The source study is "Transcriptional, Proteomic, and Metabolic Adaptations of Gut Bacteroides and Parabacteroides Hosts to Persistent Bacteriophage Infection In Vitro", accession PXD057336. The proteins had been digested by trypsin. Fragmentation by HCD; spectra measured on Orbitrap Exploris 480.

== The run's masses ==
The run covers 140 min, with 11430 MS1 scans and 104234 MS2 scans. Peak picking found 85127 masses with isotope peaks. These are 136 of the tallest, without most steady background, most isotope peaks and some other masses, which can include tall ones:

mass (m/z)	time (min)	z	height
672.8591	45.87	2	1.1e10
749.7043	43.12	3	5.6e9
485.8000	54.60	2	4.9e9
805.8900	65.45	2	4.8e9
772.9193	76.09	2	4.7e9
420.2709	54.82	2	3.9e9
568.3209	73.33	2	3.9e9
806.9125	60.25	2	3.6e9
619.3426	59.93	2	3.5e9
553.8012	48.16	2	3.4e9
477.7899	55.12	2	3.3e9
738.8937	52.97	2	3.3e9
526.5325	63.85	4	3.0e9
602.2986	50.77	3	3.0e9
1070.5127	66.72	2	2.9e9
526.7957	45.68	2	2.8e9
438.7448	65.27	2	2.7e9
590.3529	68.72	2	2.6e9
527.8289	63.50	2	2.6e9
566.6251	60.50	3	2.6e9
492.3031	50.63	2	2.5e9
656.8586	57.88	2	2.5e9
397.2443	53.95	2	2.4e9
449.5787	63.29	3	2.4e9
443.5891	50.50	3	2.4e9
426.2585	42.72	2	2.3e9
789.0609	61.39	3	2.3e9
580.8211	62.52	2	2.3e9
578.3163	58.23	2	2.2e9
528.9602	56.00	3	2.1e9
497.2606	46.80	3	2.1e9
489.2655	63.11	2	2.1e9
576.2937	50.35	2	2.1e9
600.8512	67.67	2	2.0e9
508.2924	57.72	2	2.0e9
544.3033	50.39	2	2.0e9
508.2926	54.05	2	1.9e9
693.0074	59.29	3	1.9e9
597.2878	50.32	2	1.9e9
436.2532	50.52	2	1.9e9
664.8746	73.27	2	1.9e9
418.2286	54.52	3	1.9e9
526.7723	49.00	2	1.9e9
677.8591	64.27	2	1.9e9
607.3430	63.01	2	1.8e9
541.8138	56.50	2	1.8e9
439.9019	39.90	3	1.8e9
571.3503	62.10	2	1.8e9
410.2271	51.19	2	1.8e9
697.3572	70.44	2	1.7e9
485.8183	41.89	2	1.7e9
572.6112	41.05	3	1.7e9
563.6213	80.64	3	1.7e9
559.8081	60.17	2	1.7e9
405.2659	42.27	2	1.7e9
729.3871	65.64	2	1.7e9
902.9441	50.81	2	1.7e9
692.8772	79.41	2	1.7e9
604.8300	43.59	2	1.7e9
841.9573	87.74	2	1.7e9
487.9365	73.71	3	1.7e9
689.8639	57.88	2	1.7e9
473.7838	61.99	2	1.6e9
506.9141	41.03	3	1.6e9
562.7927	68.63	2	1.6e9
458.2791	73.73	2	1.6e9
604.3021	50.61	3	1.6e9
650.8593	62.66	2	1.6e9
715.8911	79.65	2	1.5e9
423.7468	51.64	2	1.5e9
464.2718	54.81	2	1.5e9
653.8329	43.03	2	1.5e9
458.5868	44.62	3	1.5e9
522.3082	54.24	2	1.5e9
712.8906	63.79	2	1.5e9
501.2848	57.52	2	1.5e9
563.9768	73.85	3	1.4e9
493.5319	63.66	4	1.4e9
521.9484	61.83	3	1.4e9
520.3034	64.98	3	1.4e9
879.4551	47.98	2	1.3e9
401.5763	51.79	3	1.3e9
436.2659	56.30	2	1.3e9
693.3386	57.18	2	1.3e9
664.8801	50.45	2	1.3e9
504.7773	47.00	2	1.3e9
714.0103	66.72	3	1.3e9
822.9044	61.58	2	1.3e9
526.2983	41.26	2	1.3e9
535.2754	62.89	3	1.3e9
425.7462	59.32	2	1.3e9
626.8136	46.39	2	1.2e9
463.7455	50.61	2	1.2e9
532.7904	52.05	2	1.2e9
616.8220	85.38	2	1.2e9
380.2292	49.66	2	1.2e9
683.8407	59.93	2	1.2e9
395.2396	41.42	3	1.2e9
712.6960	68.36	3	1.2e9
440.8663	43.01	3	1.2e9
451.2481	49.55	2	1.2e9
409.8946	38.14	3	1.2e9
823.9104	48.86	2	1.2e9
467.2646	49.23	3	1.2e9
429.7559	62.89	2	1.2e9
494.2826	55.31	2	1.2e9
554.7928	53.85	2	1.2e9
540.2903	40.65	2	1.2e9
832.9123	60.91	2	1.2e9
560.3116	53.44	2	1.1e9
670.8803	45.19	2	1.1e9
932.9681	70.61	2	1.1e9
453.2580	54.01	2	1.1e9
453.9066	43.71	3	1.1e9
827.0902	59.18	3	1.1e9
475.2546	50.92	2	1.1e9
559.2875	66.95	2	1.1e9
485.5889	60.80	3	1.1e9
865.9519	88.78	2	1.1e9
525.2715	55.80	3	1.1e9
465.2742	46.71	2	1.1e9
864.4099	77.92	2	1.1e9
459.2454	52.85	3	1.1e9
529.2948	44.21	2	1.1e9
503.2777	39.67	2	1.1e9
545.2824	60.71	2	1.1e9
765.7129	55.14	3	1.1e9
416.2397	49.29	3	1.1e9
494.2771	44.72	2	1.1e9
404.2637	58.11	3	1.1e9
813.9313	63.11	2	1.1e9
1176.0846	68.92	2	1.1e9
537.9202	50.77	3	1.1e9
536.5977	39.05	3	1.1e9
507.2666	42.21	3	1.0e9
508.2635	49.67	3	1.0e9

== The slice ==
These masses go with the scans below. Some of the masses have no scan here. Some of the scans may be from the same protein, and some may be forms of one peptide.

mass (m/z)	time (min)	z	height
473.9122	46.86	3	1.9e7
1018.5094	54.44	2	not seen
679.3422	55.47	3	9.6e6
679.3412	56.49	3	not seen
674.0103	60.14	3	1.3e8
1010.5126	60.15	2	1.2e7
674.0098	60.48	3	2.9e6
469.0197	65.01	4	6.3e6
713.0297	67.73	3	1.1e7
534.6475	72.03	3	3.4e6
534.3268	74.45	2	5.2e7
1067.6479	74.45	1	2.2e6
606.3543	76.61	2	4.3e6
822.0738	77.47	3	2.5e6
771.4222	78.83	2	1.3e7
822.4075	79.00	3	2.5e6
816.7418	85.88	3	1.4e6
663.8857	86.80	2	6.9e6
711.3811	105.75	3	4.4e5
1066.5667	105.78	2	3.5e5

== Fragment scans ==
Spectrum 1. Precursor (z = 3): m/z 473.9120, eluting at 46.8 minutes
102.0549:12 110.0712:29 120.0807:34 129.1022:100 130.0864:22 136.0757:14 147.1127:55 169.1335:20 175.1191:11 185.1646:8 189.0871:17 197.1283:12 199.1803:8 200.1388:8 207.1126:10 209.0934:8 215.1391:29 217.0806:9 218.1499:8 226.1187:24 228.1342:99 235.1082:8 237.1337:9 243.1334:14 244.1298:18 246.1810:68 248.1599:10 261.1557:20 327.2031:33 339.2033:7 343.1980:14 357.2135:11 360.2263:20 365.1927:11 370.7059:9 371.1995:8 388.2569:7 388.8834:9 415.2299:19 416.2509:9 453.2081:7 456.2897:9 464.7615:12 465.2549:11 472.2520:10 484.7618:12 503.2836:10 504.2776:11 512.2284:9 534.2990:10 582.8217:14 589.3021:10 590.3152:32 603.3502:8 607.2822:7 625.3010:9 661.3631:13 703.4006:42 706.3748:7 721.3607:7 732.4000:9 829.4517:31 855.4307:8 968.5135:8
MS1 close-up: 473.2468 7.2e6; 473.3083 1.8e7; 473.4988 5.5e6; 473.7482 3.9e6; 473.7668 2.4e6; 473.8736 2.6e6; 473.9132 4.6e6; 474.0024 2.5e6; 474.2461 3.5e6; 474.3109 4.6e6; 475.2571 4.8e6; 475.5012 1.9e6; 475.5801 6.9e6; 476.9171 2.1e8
Interpreted peaks: {"y1 +R": 175.1191, "y6": 661.3631, "y7 +A": 732.4000, "y8 +P": 829.4517, "y8 2+": 415.2299, "y9 2+ +N": 472.2520, "y11 2+ +SF": 589.3021, "b2 +LE": 243.1334, "a2": 215.1391, "imm E": 102.0549, "imm F": 120.0807}
Possible peptides:
* LESFNPAGSVKDR | likely
* IESFNPAGSVKDR | unlikely
From: Cysteine synthase (cysK, A0A412P770, Bacteroides intestinalis)
Apparently also in the isolation window: SEVHATTPVLDHVNAATK/4 at m/z 473.25, with y1 147.1127, b2 217.0806, y2 248.1599, b4 453.2081, y5 504.2776, y6 603.3502, y8 855.4307, y9 968.5135

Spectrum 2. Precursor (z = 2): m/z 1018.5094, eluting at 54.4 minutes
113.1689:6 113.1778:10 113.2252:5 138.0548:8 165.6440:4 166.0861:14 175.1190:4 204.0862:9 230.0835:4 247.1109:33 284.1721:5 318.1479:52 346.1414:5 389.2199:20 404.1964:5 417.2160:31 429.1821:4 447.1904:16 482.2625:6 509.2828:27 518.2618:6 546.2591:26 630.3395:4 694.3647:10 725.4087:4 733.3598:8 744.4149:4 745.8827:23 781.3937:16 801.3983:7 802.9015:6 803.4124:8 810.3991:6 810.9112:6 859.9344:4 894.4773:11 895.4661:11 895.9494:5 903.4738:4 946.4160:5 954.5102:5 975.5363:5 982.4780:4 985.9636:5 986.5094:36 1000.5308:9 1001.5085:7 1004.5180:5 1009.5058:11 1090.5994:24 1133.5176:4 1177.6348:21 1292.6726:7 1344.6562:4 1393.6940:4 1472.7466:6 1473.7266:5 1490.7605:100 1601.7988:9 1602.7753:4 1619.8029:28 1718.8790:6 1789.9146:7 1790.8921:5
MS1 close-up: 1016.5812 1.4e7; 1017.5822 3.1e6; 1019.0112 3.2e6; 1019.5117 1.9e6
Interpreted peaks: {"y2 +HK": 284.1721, "y5 +PGA": 509.2828, "y8 +GGA": 694.3647, "y9 +S": 781.3937, "y10 +L": 894.4773, "y12 +PV": 1090.5994, "y13 +S": 1177.6348, "y14 +D": 1292.6726, "y15 +T": 1393.6940, "y16 +P": 1490.7605, "y16 2+": 745.8827, "y17 +E": 1619.8029, "y17 2+": 810.3991, "y18 +V": 1718.8790, "y18 2+": 859.9344, "y19 +A": 1789.9146, "y19 2+": 895.4661, "b2 +VM[Oxidation]": 247.1109, "b3 +A": 318.1479, "b4 +V": 417.2160, "b5 +E": 546.2591, "b9": 946.4160, "y11-H2O": 975.5363, "y16-H2O": 1472.7466, "y16-NH3": 1473.7266, "y17-H2O": 1601.7988, "y17-NH3": 1602.7753, "y17-H2O 2+": 801.3983, "b5-CH4SO": 482.2625, "a4": 389.2199, "a5": 518.2618, "precursor-CH4SO 2+": 986.5094, "precursor-H2O 2+": 1009.5058, "int. M[Oxidation]AVE": 447.1904}
Possible peptides:
* VM[Oxidation]AVEPTDSPVLSGGAPGAHK | confident
From: Cysteine synthase (cysK, A0A412P770, Bacteroides intestinalis)

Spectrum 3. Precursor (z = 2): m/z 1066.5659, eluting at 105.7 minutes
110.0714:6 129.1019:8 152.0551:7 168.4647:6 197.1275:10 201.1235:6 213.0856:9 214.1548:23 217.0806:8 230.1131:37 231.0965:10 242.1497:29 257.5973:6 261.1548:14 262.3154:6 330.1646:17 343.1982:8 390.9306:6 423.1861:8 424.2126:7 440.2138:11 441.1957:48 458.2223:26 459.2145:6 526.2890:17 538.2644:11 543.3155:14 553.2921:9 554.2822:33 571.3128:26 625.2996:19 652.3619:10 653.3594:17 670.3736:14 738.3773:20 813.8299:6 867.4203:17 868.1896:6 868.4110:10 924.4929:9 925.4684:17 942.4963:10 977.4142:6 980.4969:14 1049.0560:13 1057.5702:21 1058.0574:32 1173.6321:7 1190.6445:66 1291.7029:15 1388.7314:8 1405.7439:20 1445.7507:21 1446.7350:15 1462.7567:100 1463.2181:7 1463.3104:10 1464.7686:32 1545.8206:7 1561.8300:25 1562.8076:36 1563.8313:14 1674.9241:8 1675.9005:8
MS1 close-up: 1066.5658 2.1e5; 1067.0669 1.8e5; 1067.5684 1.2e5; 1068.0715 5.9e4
Interpreted peaks: {"y2 +NK": 261.1548, "y3 +Y": 424.2126, "y4 +N": 538.2644, "y5 +S": 625.2996, "y6 +L": 738.3773, "y7 +E": 867.4203, "y8 +L": 980.4969, "y10 +PL": 1190.6445, "y11 +T": 1291.7029, "y12 +N": 1405.7439, "y13 +G": 1462.7567, "y14 +V": 1561.8300, "y15 +L": 1674.9241, "b2 +QL": 242.1497, "b3 +T": 343.1982, "b4 +D": 458.2223, "b5 +L": 571.3128, "b6 +V": 670.3736, "b9 +GNT": 942.4963, "y1-H2O": 129.1019, "y10-NH3": 1173.6321, "y12-NH3": 1388.7314, "y13-NH3": 1445.7507, "b4-H2O": 440.2138, "b4-NH3": 441.1957, "b5-H2O": 553.2921, "b5-NH3": 554.2822, "b6-H2O": 652.3619, "b6-NH3": 653.3594, "b9-H2O": 924.4929, "b9-NH3": 925.4684, "a2": 214.1548, "a5": 543.3155, "precursor-H2O 2+": 1057.5702, "precursor-NH3 2+": 1058.0574, "int. LS": 201.1235, "int. TD": 217.0806, "int. LTD": 330.1646}
Possible peptides:
* QLTDLVGNTPLLELSNYNK | confident
From: Cysteine synthase (cysK, A0A412P770, Bacteroides intestinalis)

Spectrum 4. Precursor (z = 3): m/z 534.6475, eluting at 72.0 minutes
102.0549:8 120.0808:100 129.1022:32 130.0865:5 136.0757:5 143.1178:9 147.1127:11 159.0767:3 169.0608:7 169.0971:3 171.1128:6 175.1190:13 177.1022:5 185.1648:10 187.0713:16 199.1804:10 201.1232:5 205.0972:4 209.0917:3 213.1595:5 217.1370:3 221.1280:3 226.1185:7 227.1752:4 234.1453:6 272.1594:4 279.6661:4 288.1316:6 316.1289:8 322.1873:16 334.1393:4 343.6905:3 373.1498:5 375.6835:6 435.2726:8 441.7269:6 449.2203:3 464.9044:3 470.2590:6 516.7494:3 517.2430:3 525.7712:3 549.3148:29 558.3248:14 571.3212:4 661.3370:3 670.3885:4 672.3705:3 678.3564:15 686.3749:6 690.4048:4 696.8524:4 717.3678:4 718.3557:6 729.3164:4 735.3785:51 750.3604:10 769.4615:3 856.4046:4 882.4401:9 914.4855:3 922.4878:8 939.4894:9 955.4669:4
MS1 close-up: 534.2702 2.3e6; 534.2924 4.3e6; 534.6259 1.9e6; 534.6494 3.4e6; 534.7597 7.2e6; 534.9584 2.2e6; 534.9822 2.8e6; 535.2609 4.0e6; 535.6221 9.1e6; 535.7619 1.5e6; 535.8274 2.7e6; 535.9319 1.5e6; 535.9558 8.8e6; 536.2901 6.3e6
Interpreted peaks: {"y1 +K": 147.1127, "y6": 558.3248, "y6 2+": 279.6661, "y7 +N": 672.3705, "b2 +LI": 227.1752, "y1-H2O": 129.1022, "y1-NH3": 130.0865, "a2": 199.1804, "int. PAG": 226.1185, "imm E": 102.0549, "imm F": 120.0808}
Possible peptides:
* LIVKLESFNPAGSVK | likely
* LIVKIESFNPAGSVK | unlikely
From: Cysteine synthase (cysK, A0A412P770, Bacteroides intestinalis)
Apparently also in the isolation window: EGFGENLFR/2 at m/z 534.76, with y1 175.1190, b2 187.0713, y2 322.1873, b3 334.1393, y3 435.2726, y4 549.3148, y5 678.3564, y6 735.3785

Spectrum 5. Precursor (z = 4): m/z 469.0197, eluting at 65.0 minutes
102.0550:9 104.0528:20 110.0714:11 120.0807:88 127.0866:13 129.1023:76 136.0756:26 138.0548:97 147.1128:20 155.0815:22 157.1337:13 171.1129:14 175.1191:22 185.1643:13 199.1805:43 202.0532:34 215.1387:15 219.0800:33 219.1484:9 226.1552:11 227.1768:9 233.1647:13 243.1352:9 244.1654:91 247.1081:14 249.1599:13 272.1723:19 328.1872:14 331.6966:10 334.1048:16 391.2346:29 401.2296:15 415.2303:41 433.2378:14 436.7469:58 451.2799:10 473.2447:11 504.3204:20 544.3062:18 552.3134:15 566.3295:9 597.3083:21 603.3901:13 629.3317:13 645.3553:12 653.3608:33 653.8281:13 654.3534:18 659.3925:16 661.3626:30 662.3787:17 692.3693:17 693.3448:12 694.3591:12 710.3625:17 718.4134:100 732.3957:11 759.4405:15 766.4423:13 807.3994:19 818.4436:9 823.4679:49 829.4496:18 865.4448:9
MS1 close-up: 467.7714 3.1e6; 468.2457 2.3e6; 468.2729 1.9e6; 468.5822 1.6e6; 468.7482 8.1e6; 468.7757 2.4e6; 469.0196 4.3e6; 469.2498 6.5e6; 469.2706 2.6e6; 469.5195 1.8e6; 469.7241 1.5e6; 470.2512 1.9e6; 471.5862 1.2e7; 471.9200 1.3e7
Interpreted peaks: {"y1 +R": 175.1191, "y6": 661.3626, "y7 +A": 732.3957, "y8 +P": 829.4496, "y8 2+": 415.2303, "y12 2+": 653.8281, "y13 2+ +L": 710.3625, "b2 +LI": 227.1768, "a2": 199.1805, "imm E": 102.0550, "imm F": 120.0807}
Possible peptides:
* LIVKLESFNPAGSVKDR | likely
* LIVKIESFNPAGSVKDR | unlikely
From: Cysteine synthase (cysK, A0A412P770, Bacteroides intestinalis)
Apparently also in the isolation window: AM[Oxidation]DVLFPK/2 at m/z 468.75, with y1 147.1128, b2 219.0800, y2 244.1654, b3 334.1048, y3 391.2346, y4 504.3204, y5 603.3901, y6 718.4134, y7 865.4448

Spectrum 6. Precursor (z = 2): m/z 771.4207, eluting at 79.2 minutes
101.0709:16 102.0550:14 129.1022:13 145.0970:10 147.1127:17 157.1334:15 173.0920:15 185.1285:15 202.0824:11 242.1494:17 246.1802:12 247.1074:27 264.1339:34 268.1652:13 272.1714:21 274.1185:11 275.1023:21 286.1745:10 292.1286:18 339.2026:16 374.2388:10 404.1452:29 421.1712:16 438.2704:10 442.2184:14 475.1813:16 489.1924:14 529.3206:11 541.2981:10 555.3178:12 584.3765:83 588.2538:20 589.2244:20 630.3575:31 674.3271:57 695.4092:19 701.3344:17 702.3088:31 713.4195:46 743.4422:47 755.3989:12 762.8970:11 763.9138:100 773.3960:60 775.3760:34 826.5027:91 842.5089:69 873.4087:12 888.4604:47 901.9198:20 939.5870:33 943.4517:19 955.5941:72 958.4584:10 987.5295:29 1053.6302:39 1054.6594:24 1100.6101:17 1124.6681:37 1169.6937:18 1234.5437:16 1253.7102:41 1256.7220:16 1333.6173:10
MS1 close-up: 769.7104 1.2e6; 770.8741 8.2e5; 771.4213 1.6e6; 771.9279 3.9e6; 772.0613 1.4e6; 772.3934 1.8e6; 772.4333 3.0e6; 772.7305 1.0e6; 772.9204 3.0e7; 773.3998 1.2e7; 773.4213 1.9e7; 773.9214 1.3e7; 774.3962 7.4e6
Interpreted peaks: {"y1 +K": 147.1127, "y7": 674.3271, "y8 +T": 775.3760, "y9 +L": 888.4604, "y10 +V": 987.5295, "y11 +L": 1100.6101, "b2 +AL": 185.1285, "b3 +G": 242.1494, "b6 +AEL": 555.3178, "y1-H2O": 129.1022, "a2": 157.1334, "imm E": 102.0550}
Possible peptides:
* ALGAELVLTPGANGMK | confident
From: Cysteine synthase (cysK, A0A412P770, Bacteroides intestinalis)

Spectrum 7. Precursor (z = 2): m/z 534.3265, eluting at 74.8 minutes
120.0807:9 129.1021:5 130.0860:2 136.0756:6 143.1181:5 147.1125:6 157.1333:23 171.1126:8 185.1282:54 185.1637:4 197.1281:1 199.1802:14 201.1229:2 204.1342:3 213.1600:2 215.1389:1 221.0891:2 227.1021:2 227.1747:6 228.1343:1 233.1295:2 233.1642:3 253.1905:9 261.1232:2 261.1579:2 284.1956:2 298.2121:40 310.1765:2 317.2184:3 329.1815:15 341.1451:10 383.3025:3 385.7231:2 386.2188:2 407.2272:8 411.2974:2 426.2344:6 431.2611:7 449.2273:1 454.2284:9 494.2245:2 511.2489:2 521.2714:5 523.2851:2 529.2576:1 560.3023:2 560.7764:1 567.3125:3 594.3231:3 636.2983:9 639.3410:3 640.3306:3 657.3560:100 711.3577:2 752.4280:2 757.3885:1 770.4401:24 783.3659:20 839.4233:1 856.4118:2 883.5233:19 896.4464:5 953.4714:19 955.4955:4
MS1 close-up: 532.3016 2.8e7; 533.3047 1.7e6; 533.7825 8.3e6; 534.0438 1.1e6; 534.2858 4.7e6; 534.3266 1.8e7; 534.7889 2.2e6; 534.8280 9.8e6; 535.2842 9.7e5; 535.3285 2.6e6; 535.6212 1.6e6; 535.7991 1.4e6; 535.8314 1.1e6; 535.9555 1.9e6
Interpreted peaks: {"y1 +K": 147.1125, "y2 +G": 204.1342, "y3 +I": 317.2184, "y4 +N": 431.2611, "y5 +E": 560.3023, "y6 +P": 657.3560, "y6 2+": 329.1815, "y7 +L": 770.4401, "y7 2+": 385.7231, "y8 +L": 883.5233, "b2 +LA": 185.1282, "b3 +L": 298.2121, "b4 +L": 411.2974, "y1-H2O": 129.1021, "y1-NH3": 130.0860, "y6-H2O": 639.3410, "y6-NH3": 640.3306, "y7-H2O": 752.4280, "a2": 157.1333, "a4": 383.3025, "int. LL-CO": 199.1802, "int. PE": 227.1021, "int. LL": 227.1747, "int. NI": 228.1343, "int. PEN": 341.1451, "int. LPEN": 454.2284, "int. PENIG": 511.2489}
Possible peptides:
* LALLPENIGK | confident
From: Cysteine synthase (cysK, A0A412P770, Bacteroides intestinalis)
Apparently also in the isolation window: LGLFDNPYK/2 at m/z 533.78, with b2 171.1126, b3 284.1956, y2 310.1765, y3 407.2272, y4 521.2714, y5 636.2983, b7 757.3885, y6 783.3659, y7 896.4464, y8 953.4714

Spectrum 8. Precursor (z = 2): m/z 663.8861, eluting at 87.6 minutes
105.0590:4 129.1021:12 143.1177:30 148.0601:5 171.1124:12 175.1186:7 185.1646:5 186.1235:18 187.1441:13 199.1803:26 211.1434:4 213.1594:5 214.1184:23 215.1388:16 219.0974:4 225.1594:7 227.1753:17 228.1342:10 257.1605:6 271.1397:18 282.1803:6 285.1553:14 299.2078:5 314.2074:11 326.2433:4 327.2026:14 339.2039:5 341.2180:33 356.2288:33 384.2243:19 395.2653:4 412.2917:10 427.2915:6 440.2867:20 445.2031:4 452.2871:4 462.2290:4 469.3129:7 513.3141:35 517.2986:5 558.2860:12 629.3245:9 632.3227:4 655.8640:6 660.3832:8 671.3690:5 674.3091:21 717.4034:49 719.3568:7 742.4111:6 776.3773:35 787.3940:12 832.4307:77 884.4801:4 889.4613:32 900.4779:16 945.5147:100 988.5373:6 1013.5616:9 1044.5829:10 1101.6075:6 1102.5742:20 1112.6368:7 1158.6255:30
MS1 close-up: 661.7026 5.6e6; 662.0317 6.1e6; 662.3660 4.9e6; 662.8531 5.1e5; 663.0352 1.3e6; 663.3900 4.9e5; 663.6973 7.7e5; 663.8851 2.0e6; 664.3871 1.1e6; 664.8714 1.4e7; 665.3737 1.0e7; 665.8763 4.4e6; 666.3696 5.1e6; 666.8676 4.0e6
Interpreted peaks: {"y1 +R": 175.1186, "y4 +TGE": 462.2290, "y6 +PD": 674.3091, "y7 +L": 787.3940, "y8 +L": 900.4779, "y9 +I": 1013.5616, "y10 +V": 1112.6368, "b2 +TI": 215.1388, "b3 +V": 314.2074, "b4 +I": 427.2915, "y4-NH3": 445.2031, "a2": 187.1441}
Possible peptides:
* TIVILLPDTGER | probable
From: Cysteine synthase (cysK, A0A412P770, Bacteroides intestinalis)
Apparently also in the isolation window: GIGGVIDGFPAGIR/2 at m/z 664.87, with b2 171.1124, b3 228.1342, b4 285.1553, b5 384.2243, y5 513.3141, y6 660.3832, y7 717.4034, y8 832.4307, y9 945.5147, y10 1044.5829, y11 1101.6075, y12 1158.6255

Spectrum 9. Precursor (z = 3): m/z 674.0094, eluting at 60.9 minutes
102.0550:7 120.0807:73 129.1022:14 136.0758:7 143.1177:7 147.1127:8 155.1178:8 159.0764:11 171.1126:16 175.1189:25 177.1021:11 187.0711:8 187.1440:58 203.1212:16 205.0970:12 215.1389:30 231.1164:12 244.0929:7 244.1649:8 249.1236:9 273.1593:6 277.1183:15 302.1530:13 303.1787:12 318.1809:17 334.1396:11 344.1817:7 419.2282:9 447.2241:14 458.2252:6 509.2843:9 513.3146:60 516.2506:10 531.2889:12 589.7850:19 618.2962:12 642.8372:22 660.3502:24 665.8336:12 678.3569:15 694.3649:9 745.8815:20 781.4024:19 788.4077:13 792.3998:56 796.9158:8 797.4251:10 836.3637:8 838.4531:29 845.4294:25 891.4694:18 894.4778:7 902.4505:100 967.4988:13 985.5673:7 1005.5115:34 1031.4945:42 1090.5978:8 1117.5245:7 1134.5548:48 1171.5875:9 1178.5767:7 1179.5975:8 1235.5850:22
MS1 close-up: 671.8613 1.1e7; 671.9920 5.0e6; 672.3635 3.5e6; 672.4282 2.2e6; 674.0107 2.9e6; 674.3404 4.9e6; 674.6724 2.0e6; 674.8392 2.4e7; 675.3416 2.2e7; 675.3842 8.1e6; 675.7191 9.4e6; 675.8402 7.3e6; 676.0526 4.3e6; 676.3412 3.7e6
Against scan 2, the neutral mass is about 16.00 Da lighter. Recurring here: scan 2's y5, y8, y9, y10, y12 and y16 2+. Shifted by that mass: scan 2's b2 to 231.1164, b3 to 302.1530.
Interpreted peaks: {"y1 +K": 147.1127, "y5": 509.2843, "y8 +GGA": 694.3649, "y9 +S": 781.4024, "y10 +L": 894.4778, "y12 +PV": 1090.5978, "y16 2+": 745.8815, "b2 +VM": 231.1164, "b3 +A": 302.1530, "y1-H2O": 129.1022, "a2": 203.1212, "imm E": 102.0550}
Possible peptides:
* VMAVEPTDSPVLSGGAPGAHK | probable
From: Cysteine synthase (cysK, A0A412P770, Bacteroides intestinalis)
Apparently also in the isolation window: IGFEGGQM[Oxidation]PIQR/2 at m/z 674.84, with b2 171.1126, y1 175.1189, y2 303.1787, b3 318.1809, b4 447.2241, y4 513.3146, y5 660.3502, y6 788.4077, b8 836.3637, y7 845.4294, y8 902.4505, y9 1031.4945, y11 1235.5850

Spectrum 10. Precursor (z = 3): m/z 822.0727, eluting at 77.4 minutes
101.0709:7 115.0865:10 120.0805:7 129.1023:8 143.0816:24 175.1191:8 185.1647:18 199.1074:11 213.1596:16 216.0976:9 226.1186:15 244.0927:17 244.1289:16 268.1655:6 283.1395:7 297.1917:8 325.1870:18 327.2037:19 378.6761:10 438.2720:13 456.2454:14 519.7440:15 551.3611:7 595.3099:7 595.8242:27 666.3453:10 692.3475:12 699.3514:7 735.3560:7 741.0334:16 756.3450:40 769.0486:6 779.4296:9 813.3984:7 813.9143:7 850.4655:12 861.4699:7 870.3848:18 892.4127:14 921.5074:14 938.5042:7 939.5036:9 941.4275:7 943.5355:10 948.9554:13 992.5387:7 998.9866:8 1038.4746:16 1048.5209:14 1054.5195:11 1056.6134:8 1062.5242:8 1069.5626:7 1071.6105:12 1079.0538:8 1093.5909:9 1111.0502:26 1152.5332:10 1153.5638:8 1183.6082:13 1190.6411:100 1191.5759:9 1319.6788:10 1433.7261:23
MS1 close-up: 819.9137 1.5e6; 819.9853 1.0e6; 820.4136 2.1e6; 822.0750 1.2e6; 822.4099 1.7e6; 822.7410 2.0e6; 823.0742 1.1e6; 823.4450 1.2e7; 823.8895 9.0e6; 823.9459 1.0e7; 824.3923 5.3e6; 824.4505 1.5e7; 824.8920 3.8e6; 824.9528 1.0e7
Interpreted peaks: {"y1 +R": 175.1191, "y6": 756.3450, "y6 2+": 378.6761, "y7 +N": 870.3848, "y8 +A": 941.4275, "y9 +P": 1038.4746, "y9 2+": 519.7440, "y10 +N": 1152.5332, "y15 2+": 892.4127, "y16 2+ +I": 948.9554, "y19 2+ +GAV": 1062.5242, "y20 2+ +P": 1111.0502, "y20 3+": 741.0334, "b2 +AA": 143.0816, "b3 +T": 244.1289, "y6-CH4SO": 692.3475, "b3-H2O": 226.1186, "a2": 115.0865, "int. NPA": 283.1395, "int. PGAV": 325.1870, "int. PGAVI": 438.2720, "imm Q": 101.0709, "imm F": 120.0805}
Possible peptides:
* AATPGAVILQQFDNPANPAM[Oxidation]HER | confident
From: Cysteine synthase (cysK, A0A412P770, Bacteroides intestinalis)

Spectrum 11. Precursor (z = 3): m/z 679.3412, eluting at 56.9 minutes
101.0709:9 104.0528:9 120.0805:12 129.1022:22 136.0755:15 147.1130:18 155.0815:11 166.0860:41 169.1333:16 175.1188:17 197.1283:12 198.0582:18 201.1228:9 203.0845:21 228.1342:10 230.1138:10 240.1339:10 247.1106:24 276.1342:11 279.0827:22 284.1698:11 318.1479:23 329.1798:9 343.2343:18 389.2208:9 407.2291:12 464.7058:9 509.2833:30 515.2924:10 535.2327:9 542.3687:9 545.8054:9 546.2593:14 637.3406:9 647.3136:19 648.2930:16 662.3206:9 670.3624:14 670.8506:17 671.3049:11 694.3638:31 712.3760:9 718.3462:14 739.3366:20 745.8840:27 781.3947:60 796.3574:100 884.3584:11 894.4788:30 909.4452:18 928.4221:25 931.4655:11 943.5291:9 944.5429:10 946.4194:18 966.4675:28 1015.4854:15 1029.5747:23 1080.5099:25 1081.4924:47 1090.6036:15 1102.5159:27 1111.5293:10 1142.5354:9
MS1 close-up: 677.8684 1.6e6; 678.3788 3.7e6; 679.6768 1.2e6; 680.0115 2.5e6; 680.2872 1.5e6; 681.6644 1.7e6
Same neutral mass as scan 2, at another charge, but 3 min later. Recurring here: scan 2's b9, y2, y5, y8, y9, y10, y12 and y16 2+.
Interpreted peaks: {"y1 +K": 147.1130, "y2 +H": 284.1698, "y5 +PGA": 509.2833, "y7 +GA": 637.3406, "y8 +G": 694.3638, "y9 +S": 781.3947, "y10 +L": 894.4788, "y12 +PV": 1090.6036, "y12 2+": 545.8054, "y16 2+": 745.8840, "b2 +VM[Oxidation]": 247.1106, "b3 +A": 318.1479, "b5 +VE": 546.2593, "b9": 946.4194, "b11 +PV": 1142.5354, "y1-H2O": 129.1022, "imm M": 104.0528}
Possible peptides:
* VM[Oxidation]AVEPTDSPVLSGGAPGAHK | confident
From: Cysteine synthase (cysK, A0A412P770, Bacteroides intestinalis)

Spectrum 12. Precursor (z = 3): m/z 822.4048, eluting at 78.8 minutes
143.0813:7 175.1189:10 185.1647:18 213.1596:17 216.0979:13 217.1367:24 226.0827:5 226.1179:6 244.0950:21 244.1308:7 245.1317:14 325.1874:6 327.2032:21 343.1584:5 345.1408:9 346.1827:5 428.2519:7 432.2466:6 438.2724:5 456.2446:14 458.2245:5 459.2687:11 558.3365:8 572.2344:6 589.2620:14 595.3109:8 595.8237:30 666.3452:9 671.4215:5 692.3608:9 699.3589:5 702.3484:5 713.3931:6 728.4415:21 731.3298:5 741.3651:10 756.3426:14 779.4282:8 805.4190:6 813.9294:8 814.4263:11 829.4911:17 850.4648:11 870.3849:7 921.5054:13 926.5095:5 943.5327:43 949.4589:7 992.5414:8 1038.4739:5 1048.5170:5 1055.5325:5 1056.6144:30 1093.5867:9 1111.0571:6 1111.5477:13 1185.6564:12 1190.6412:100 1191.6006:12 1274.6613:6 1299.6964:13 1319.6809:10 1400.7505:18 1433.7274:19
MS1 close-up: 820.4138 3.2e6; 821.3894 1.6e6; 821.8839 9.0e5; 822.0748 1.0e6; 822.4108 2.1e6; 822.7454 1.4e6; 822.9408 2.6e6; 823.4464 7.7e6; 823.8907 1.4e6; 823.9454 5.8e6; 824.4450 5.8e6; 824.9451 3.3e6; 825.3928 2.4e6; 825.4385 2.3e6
Interpreted peaks: {"y1 +R": 175.1189, "y6": 756.3426, "y7 +N": 870.3849, "y9 +PA": 1038.4739, "y16 2+": 949.4589, "y20 2+": 1111.5477, "b2 +AA": 143.0813, "b3 +T": 244.1308, "b3-H2O": 226.1179}
Possible peptides:
* AATPGAVILQQFDN[Deamidated]PANPAM[Oxidation]HER | possible
* AATPGAVILQQFDNPANPAM[Oxidation]HER as its M+1 isotope | unlikely
* AATPGAVILQ[Deamidated]QFDNPANPAM[Oxidation]HER | unlikely
* AATPGAVILQQ[Deamidated]FDNPANPAM[Oxidation]HER | unlikely
From: Cysteine synthase (cysK, A0A412P770, Bacteroides intestinalis), if the peptide is right

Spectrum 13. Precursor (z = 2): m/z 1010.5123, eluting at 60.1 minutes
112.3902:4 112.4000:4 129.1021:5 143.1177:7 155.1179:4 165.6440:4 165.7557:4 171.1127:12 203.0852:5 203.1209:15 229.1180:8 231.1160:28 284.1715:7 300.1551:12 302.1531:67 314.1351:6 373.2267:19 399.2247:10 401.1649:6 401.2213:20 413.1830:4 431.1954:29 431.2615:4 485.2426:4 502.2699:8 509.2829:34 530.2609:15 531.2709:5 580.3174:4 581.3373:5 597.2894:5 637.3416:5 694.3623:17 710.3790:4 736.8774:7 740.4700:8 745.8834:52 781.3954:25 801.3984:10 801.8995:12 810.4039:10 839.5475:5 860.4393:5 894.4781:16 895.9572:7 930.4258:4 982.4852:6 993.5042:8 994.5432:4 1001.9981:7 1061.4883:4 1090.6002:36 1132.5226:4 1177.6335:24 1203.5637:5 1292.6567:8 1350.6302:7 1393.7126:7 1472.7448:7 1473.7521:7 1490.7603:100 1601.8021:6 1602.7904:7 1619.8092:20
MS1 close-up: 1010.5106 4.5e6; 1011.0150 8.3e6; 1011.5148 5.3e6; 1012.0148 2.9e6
The same neutral mass as scan 9, at another charge. The peaks in common include scan 9's b2, b3, y5, y8, y9, y10, y12 and y16 2+.
Interpreted peaks: {"y2 +HK": 284.1715, "y5 +PGA": 509.2829, "y6 +A": 580.3174, "y7 +G": 637.3416, "y8 +G": 694.3623, "y9 +S": 781.3954, "y10 +L": 894.4781, "y12 +PV": 1090.6002, "y13 +S": 1177.6335, "y14 +D": 1292.6567, "y15 +T": 1393.7126, "y16 +P": 1490.7603, "y16 2+": 745.8834, "y17 +E": 1619.8092, "y17 2+": 810.4039, "b2 +VM": 231.1160, "b3 +A": 302.1531, "b4 +V": 401.2213, "b5 +E": 530.2609, "b9": 930.4258, "y1-H2O": 129.1021, "y16-H2O": 1472.7448, "y16-H2O 2+": 736.8774, "y17-H2O": 1601.8021, "y17-H2O 2+": 801.3984, "a2": 203.1209, "a4": 373.2267, "a5": 502.2699, "precursor-NH3 2+": 1001.9981, "int. AV-CO": 143.1177, "int. AV": 171.1127, "int. MA": 203.0852, "int. VE": 229.1180, "int. AVE": 300.1551, "int. PTD": 314.1351, "int. PTDS": 401.1649, "int. MAVE": 431.1954, "int. PTDSPV": 597.2894, "y17-H2O 2+ isotope": 801.8995, "y16-H2O isotope": 1473.7521}
Possible peptides:
* VMAVEPTDSPVLSGGAPGAHK | confident
From: Cysteine synthase (cysK, A0A412P770, Bacteroides intestinalis)

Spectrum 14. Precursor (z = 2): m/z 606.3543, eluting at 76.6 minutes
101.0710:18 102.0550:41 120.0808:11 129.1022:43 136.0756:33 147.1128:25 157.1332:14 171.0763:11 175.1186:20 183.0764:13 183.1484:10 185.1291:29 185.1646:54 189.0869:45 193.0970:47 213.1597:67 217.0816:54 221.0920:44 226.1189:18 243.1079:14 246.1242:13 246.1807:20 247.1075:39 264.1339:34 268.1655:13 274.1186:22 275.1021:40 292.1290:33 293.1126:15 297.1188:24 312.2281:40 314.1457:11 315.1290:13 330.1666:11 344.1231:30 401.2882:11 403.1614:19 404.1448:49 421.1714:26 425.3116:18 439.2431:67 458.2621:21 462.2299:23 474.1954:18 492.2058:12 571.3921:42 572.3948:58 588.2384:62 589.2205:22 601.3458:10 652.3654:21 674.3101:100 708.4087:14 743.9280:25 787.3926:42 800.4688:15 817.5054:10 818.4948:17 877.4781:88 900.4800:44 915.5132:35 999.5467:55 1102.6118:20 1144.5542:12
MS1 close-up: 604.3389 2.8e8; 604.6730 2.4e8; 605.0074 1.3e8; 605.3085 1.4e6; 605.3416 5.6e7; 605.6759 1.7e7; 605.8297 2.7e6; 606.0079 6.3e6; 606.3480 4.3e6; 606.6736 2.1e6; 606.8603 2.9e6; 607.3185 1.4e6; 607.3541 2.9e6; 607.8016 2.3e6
Interpreted peaks: {"y1 +R": 175.1186, "y4 +TGE": 462.2299, "y6 +PD": 674.3101, "y7 +L": 787.3926, "y8 +L": 900.4800, "y9 +V": 999.5467, "b2 +IV": 213.1597, "b3 +V": 312.2281, "b4 +L": 425.3116, "a2": 185.1646, "imm E": 102.0550}
Possible peptides:
* IVVLLPDTGER | confident
From: a variant or close relative of Cysteine synthase (cysK, A0A412P770, Bacteroides intestinalis)

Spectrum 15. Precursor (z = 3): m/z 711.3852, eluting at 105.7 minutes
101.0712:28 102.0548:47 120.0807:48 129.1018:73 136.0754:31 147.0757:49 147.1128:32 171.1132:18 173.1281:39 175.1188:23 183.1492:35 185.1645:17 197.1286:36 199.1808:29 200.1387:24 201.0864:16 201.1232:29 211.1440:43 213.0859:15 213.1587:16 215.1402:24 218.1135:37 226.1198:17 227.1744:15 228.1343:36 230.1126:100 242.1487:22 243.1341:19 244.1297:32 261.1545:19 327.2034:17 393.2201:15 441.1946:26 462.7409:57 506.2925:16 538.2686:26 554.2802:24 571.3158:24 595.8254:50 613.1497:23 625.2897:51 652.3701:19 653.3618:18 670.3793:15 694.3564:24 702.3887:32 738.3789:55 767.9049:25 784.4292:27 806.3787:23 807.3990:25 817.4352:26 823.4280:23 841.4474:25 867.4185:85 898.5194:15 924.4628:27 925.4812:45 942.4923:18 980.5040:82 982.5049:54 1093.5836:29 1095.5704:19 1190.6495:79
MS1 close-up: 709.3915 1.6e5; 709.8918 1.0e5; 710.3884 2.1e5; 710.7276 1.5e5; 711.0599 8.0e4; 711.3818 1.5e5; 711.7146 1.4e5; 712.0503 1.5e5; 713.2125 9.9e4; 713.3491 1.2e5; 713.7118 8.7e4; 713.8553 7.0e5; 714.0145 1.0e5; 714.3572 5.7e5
The same neutral mass as scan 3, at another charge and at about the same time. Recurring here: scan 3's b9, y2, y4, y5, y6, y7, y8 and y10.
Interpreted peaks: {"y1 +K": 147.1128, "y2 +N": 261.1545, "y4 +NY": 538.2686, "y5 +S": 625.2897, "y6 +L": 738.3789, "y7 +E": 867.4185, "y8 +L": 980.5040, "y9 +L": 1093.5836, "y10 +P": 1190.6495, "y10 2+": 595.8254, "b2 +QL": 242.1487, "b5 +TDL": 571.3158, "b6 +V": 670.3793, "b8 +GN": 841.4474, "b9 +T": 942.4923, "y1-H2O": 129.1018, "y2-NH3": 244.1297, "y12-H2O 2+": 694.3564, "b4-NH3": 441.1946, "b5-NH3": 554.2802, "b6-H2O": 652.3701, "b6-NH3": 653.3618, "b8-H2O": 823.4280, "b9-H2O": 924.4628, "a1": 101.0712, "int. LS-CO": 173.1281, "int. PL-CO": 183.1492, "int. LV-CO": 185.1645, "int. LT-H2O": 197.1286, "int. LL-CO": 199.1808, "int. LS": 201.1232, "int. PL": 211.1440, "int. LV": 213.1587, "int. LT": 215.1402, "int. LL": 227.1744, "int. LE": 243.1341, "imm E": 102.0548, "imm Y": 136.0754}
Possible peptides:
* QLTDLVGNTPLLELSNYNK | probable
From: Cysteine synthase (cysK, A0A412P770, Bacteroides intestinalis)

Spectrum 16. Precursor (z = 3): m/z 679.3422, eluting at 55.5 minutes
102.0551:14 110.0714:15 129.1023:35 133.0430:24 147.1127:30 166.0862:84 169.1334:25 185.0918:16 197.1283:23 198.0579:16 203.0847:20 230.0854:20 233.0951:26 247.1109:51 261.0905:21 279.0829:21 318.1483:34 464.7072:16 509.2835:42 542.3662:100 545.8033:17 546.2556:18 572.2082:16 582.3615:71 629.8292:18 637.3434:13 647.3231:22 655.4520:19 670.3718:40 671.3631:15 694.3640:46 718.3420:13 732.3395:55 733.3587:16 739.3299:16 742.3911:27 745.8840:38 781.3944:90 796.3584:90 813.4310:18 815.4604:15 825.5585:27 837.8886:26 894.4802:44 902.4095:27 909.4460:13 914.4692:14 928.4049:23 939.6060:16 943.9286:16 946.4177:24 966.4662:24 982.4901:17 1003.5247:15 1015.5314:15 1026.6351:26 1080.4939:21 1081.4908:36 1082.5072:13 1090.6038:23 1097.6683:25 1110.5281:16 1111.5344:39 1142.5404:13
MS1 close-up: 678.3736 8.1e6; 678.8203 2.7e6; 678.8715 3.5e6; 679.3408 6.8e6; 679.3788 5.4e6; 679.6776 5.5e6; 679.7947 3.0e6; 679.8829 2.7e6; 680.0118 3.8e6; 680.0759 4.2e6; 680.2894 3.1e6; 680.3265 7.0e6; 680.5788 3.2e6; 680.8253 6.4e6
The same neutral mass as scan 2, in a different charge state. Shared peaks include that scan's b5, b9, y5, y8, y9, y10, y12 and y16 2+.
Interpreted peaks: {"y1 +K": 147.1127, "y5": 509.2835, "y7 +GA": 637.3434, "y8 +G": 694.3640, "y9 +S": 781.3944, "y10 +L": 894.4802, "y12 +PV": 1090.6038, "y12 2+": 545.8033, "y16 2+": 745.8840, "b2 +VM[Oxidation]": 247.1109, "b3 +A": 318.1483, "b5 +VE": 546.2556, "b9": 946.4177, "b11 +PV": 1142.5404, "y1-H2O": 129.1023, "b9-H2O": 928.4049, "imm E": 102.0551, "imm H": 110.0714}
Possible peptides:
* VM[Oxidation]AVEPTDSPVLSGGAPGAHK | confident
From: Cysteine synthase (cysK, A0A412P770, Bacteroides intestinalis)

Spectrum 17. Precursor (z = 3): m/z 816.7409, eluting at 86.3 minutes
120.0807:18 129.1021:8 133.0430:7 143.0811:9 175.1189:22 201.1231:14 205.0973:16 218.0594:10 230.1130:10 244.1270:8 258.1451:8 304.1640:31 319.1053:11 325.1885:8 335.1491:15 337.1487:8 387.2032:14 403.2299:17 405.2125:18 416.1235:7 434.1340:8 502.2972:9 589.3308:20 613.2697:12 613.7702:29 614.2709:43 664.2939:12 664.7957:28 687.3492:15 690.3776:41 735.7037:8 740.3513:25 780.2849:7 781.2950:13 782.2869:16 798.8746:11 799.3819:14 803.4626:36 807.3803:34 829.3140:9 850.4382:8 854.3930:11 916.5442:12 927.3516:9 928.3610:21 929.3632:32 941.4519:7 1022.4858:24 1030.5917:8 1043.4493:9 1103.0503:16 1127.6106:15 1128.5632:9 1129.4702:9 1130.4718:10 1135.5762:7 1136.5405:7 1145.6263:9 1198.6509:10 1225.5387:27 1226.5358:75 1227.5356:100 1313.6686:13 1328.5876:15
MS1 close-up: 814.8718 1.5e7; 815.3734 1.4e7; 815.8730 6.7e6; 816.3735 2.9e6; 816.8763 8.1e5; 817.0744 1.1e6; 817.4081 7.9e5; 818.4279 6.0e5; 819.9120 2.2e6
Compared with scan 10, this peptide measures about 16.00 Da lighter. The peaks in common include that scan's b2, b3 and y1. Shifted by that mass, divided by the ion's charge: scan 10's y6 to 740.3513, y7 to 854.3930, y9 to 1022.4858, y10 to 1136.5405, y20 2+ to 1103.0503.
Interpreted peaks: {"y1 +R": 175.1189, "y2 +E": 304.1640, "y6": 740.3513, "y7 +N": 854.3930, "y9 +PA": 1022.4858, "y10 +N": 1136.5405, "y20 2+": 1103.0503, "y20 3+": 735.7037, "b2 +AA": 143.0811, "b3 +T": 244.1270, "b22-H2O 2+": 1128.5632, "imm F": 120.0807}
Possible peptides:
* AATPGAVILQQFDNPANPAMHER | probable
From: Cysteine synthase (cysK, A0A412P770, Bacteroides intestinalis)

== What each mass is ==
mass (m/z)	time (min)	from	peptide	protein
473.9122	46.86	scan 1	LESFNPAGSVKDR (I or L uncertain)	cysK
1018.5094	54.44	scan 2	VM[Oxidation]AVEPTDSPVLSGGAPGAHK	cysK
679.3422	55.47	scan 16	VM[Oxidation]AVEPTDSPVLSGGAPGAHK	cysK
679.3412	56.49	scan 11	VM[Oxidation]AVEPTDSPVLSGGAPGAHK	cysK
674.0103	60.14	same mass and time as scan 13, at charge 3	VMAVEPTDSPVLSGGAPGAHK	cysK
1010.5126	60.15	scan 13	VMAVEPTDSPVLSGGAPGAHK	cysK
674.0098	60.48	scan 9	VMAVEPTDSPVLSGGAPGAHK	cysK
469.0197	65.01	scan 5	LIVKLESFNPAGSVKDR (I or L uncertain)	cysK
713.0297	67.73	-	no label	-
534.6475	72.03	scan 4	LIVKLESFNPAGSVK (I or L uncertain)	cysK
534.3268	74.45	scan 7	LALLPENIGK	cysK
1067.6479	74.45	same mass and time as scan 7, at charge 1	LALLPENIGK	cysK
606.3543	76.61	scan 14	IVVLLPDTGER	a variant or close relative of cysK
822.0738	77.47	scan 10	AATPGAVILQQFDNPANPAM[Oxidation]HER	cysK
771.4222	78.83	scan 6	ALGAELVLTPGANGMK	cysK
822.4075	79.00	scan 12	AATPGAVILQQFDN[Deamidated]PANPAM[Oxidation]HER (only a guess)	cysK, if the peptide is right
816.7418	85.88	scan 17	AATPGAVILQQFDNPANPAMHER	cysK
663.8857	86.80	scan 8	TIVILLPDTGER	cysK
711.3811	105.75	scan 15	QLTDLVGNTPLLELSNYNK	cysK
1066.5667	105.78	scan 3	QLTDLVGNTPLLELSNYNK	cysK

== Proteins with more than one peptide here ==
- Scans 1, 2, 3, 4, 5, 6, 7, 8, 9, 10, 11, 13, 14, 15, 16 and 17: 10 peptides of Cysteine synthase (cysK, A0A412P770, Bacteroides intestinalis) or of its close relatives. Scan 12 may belong here too.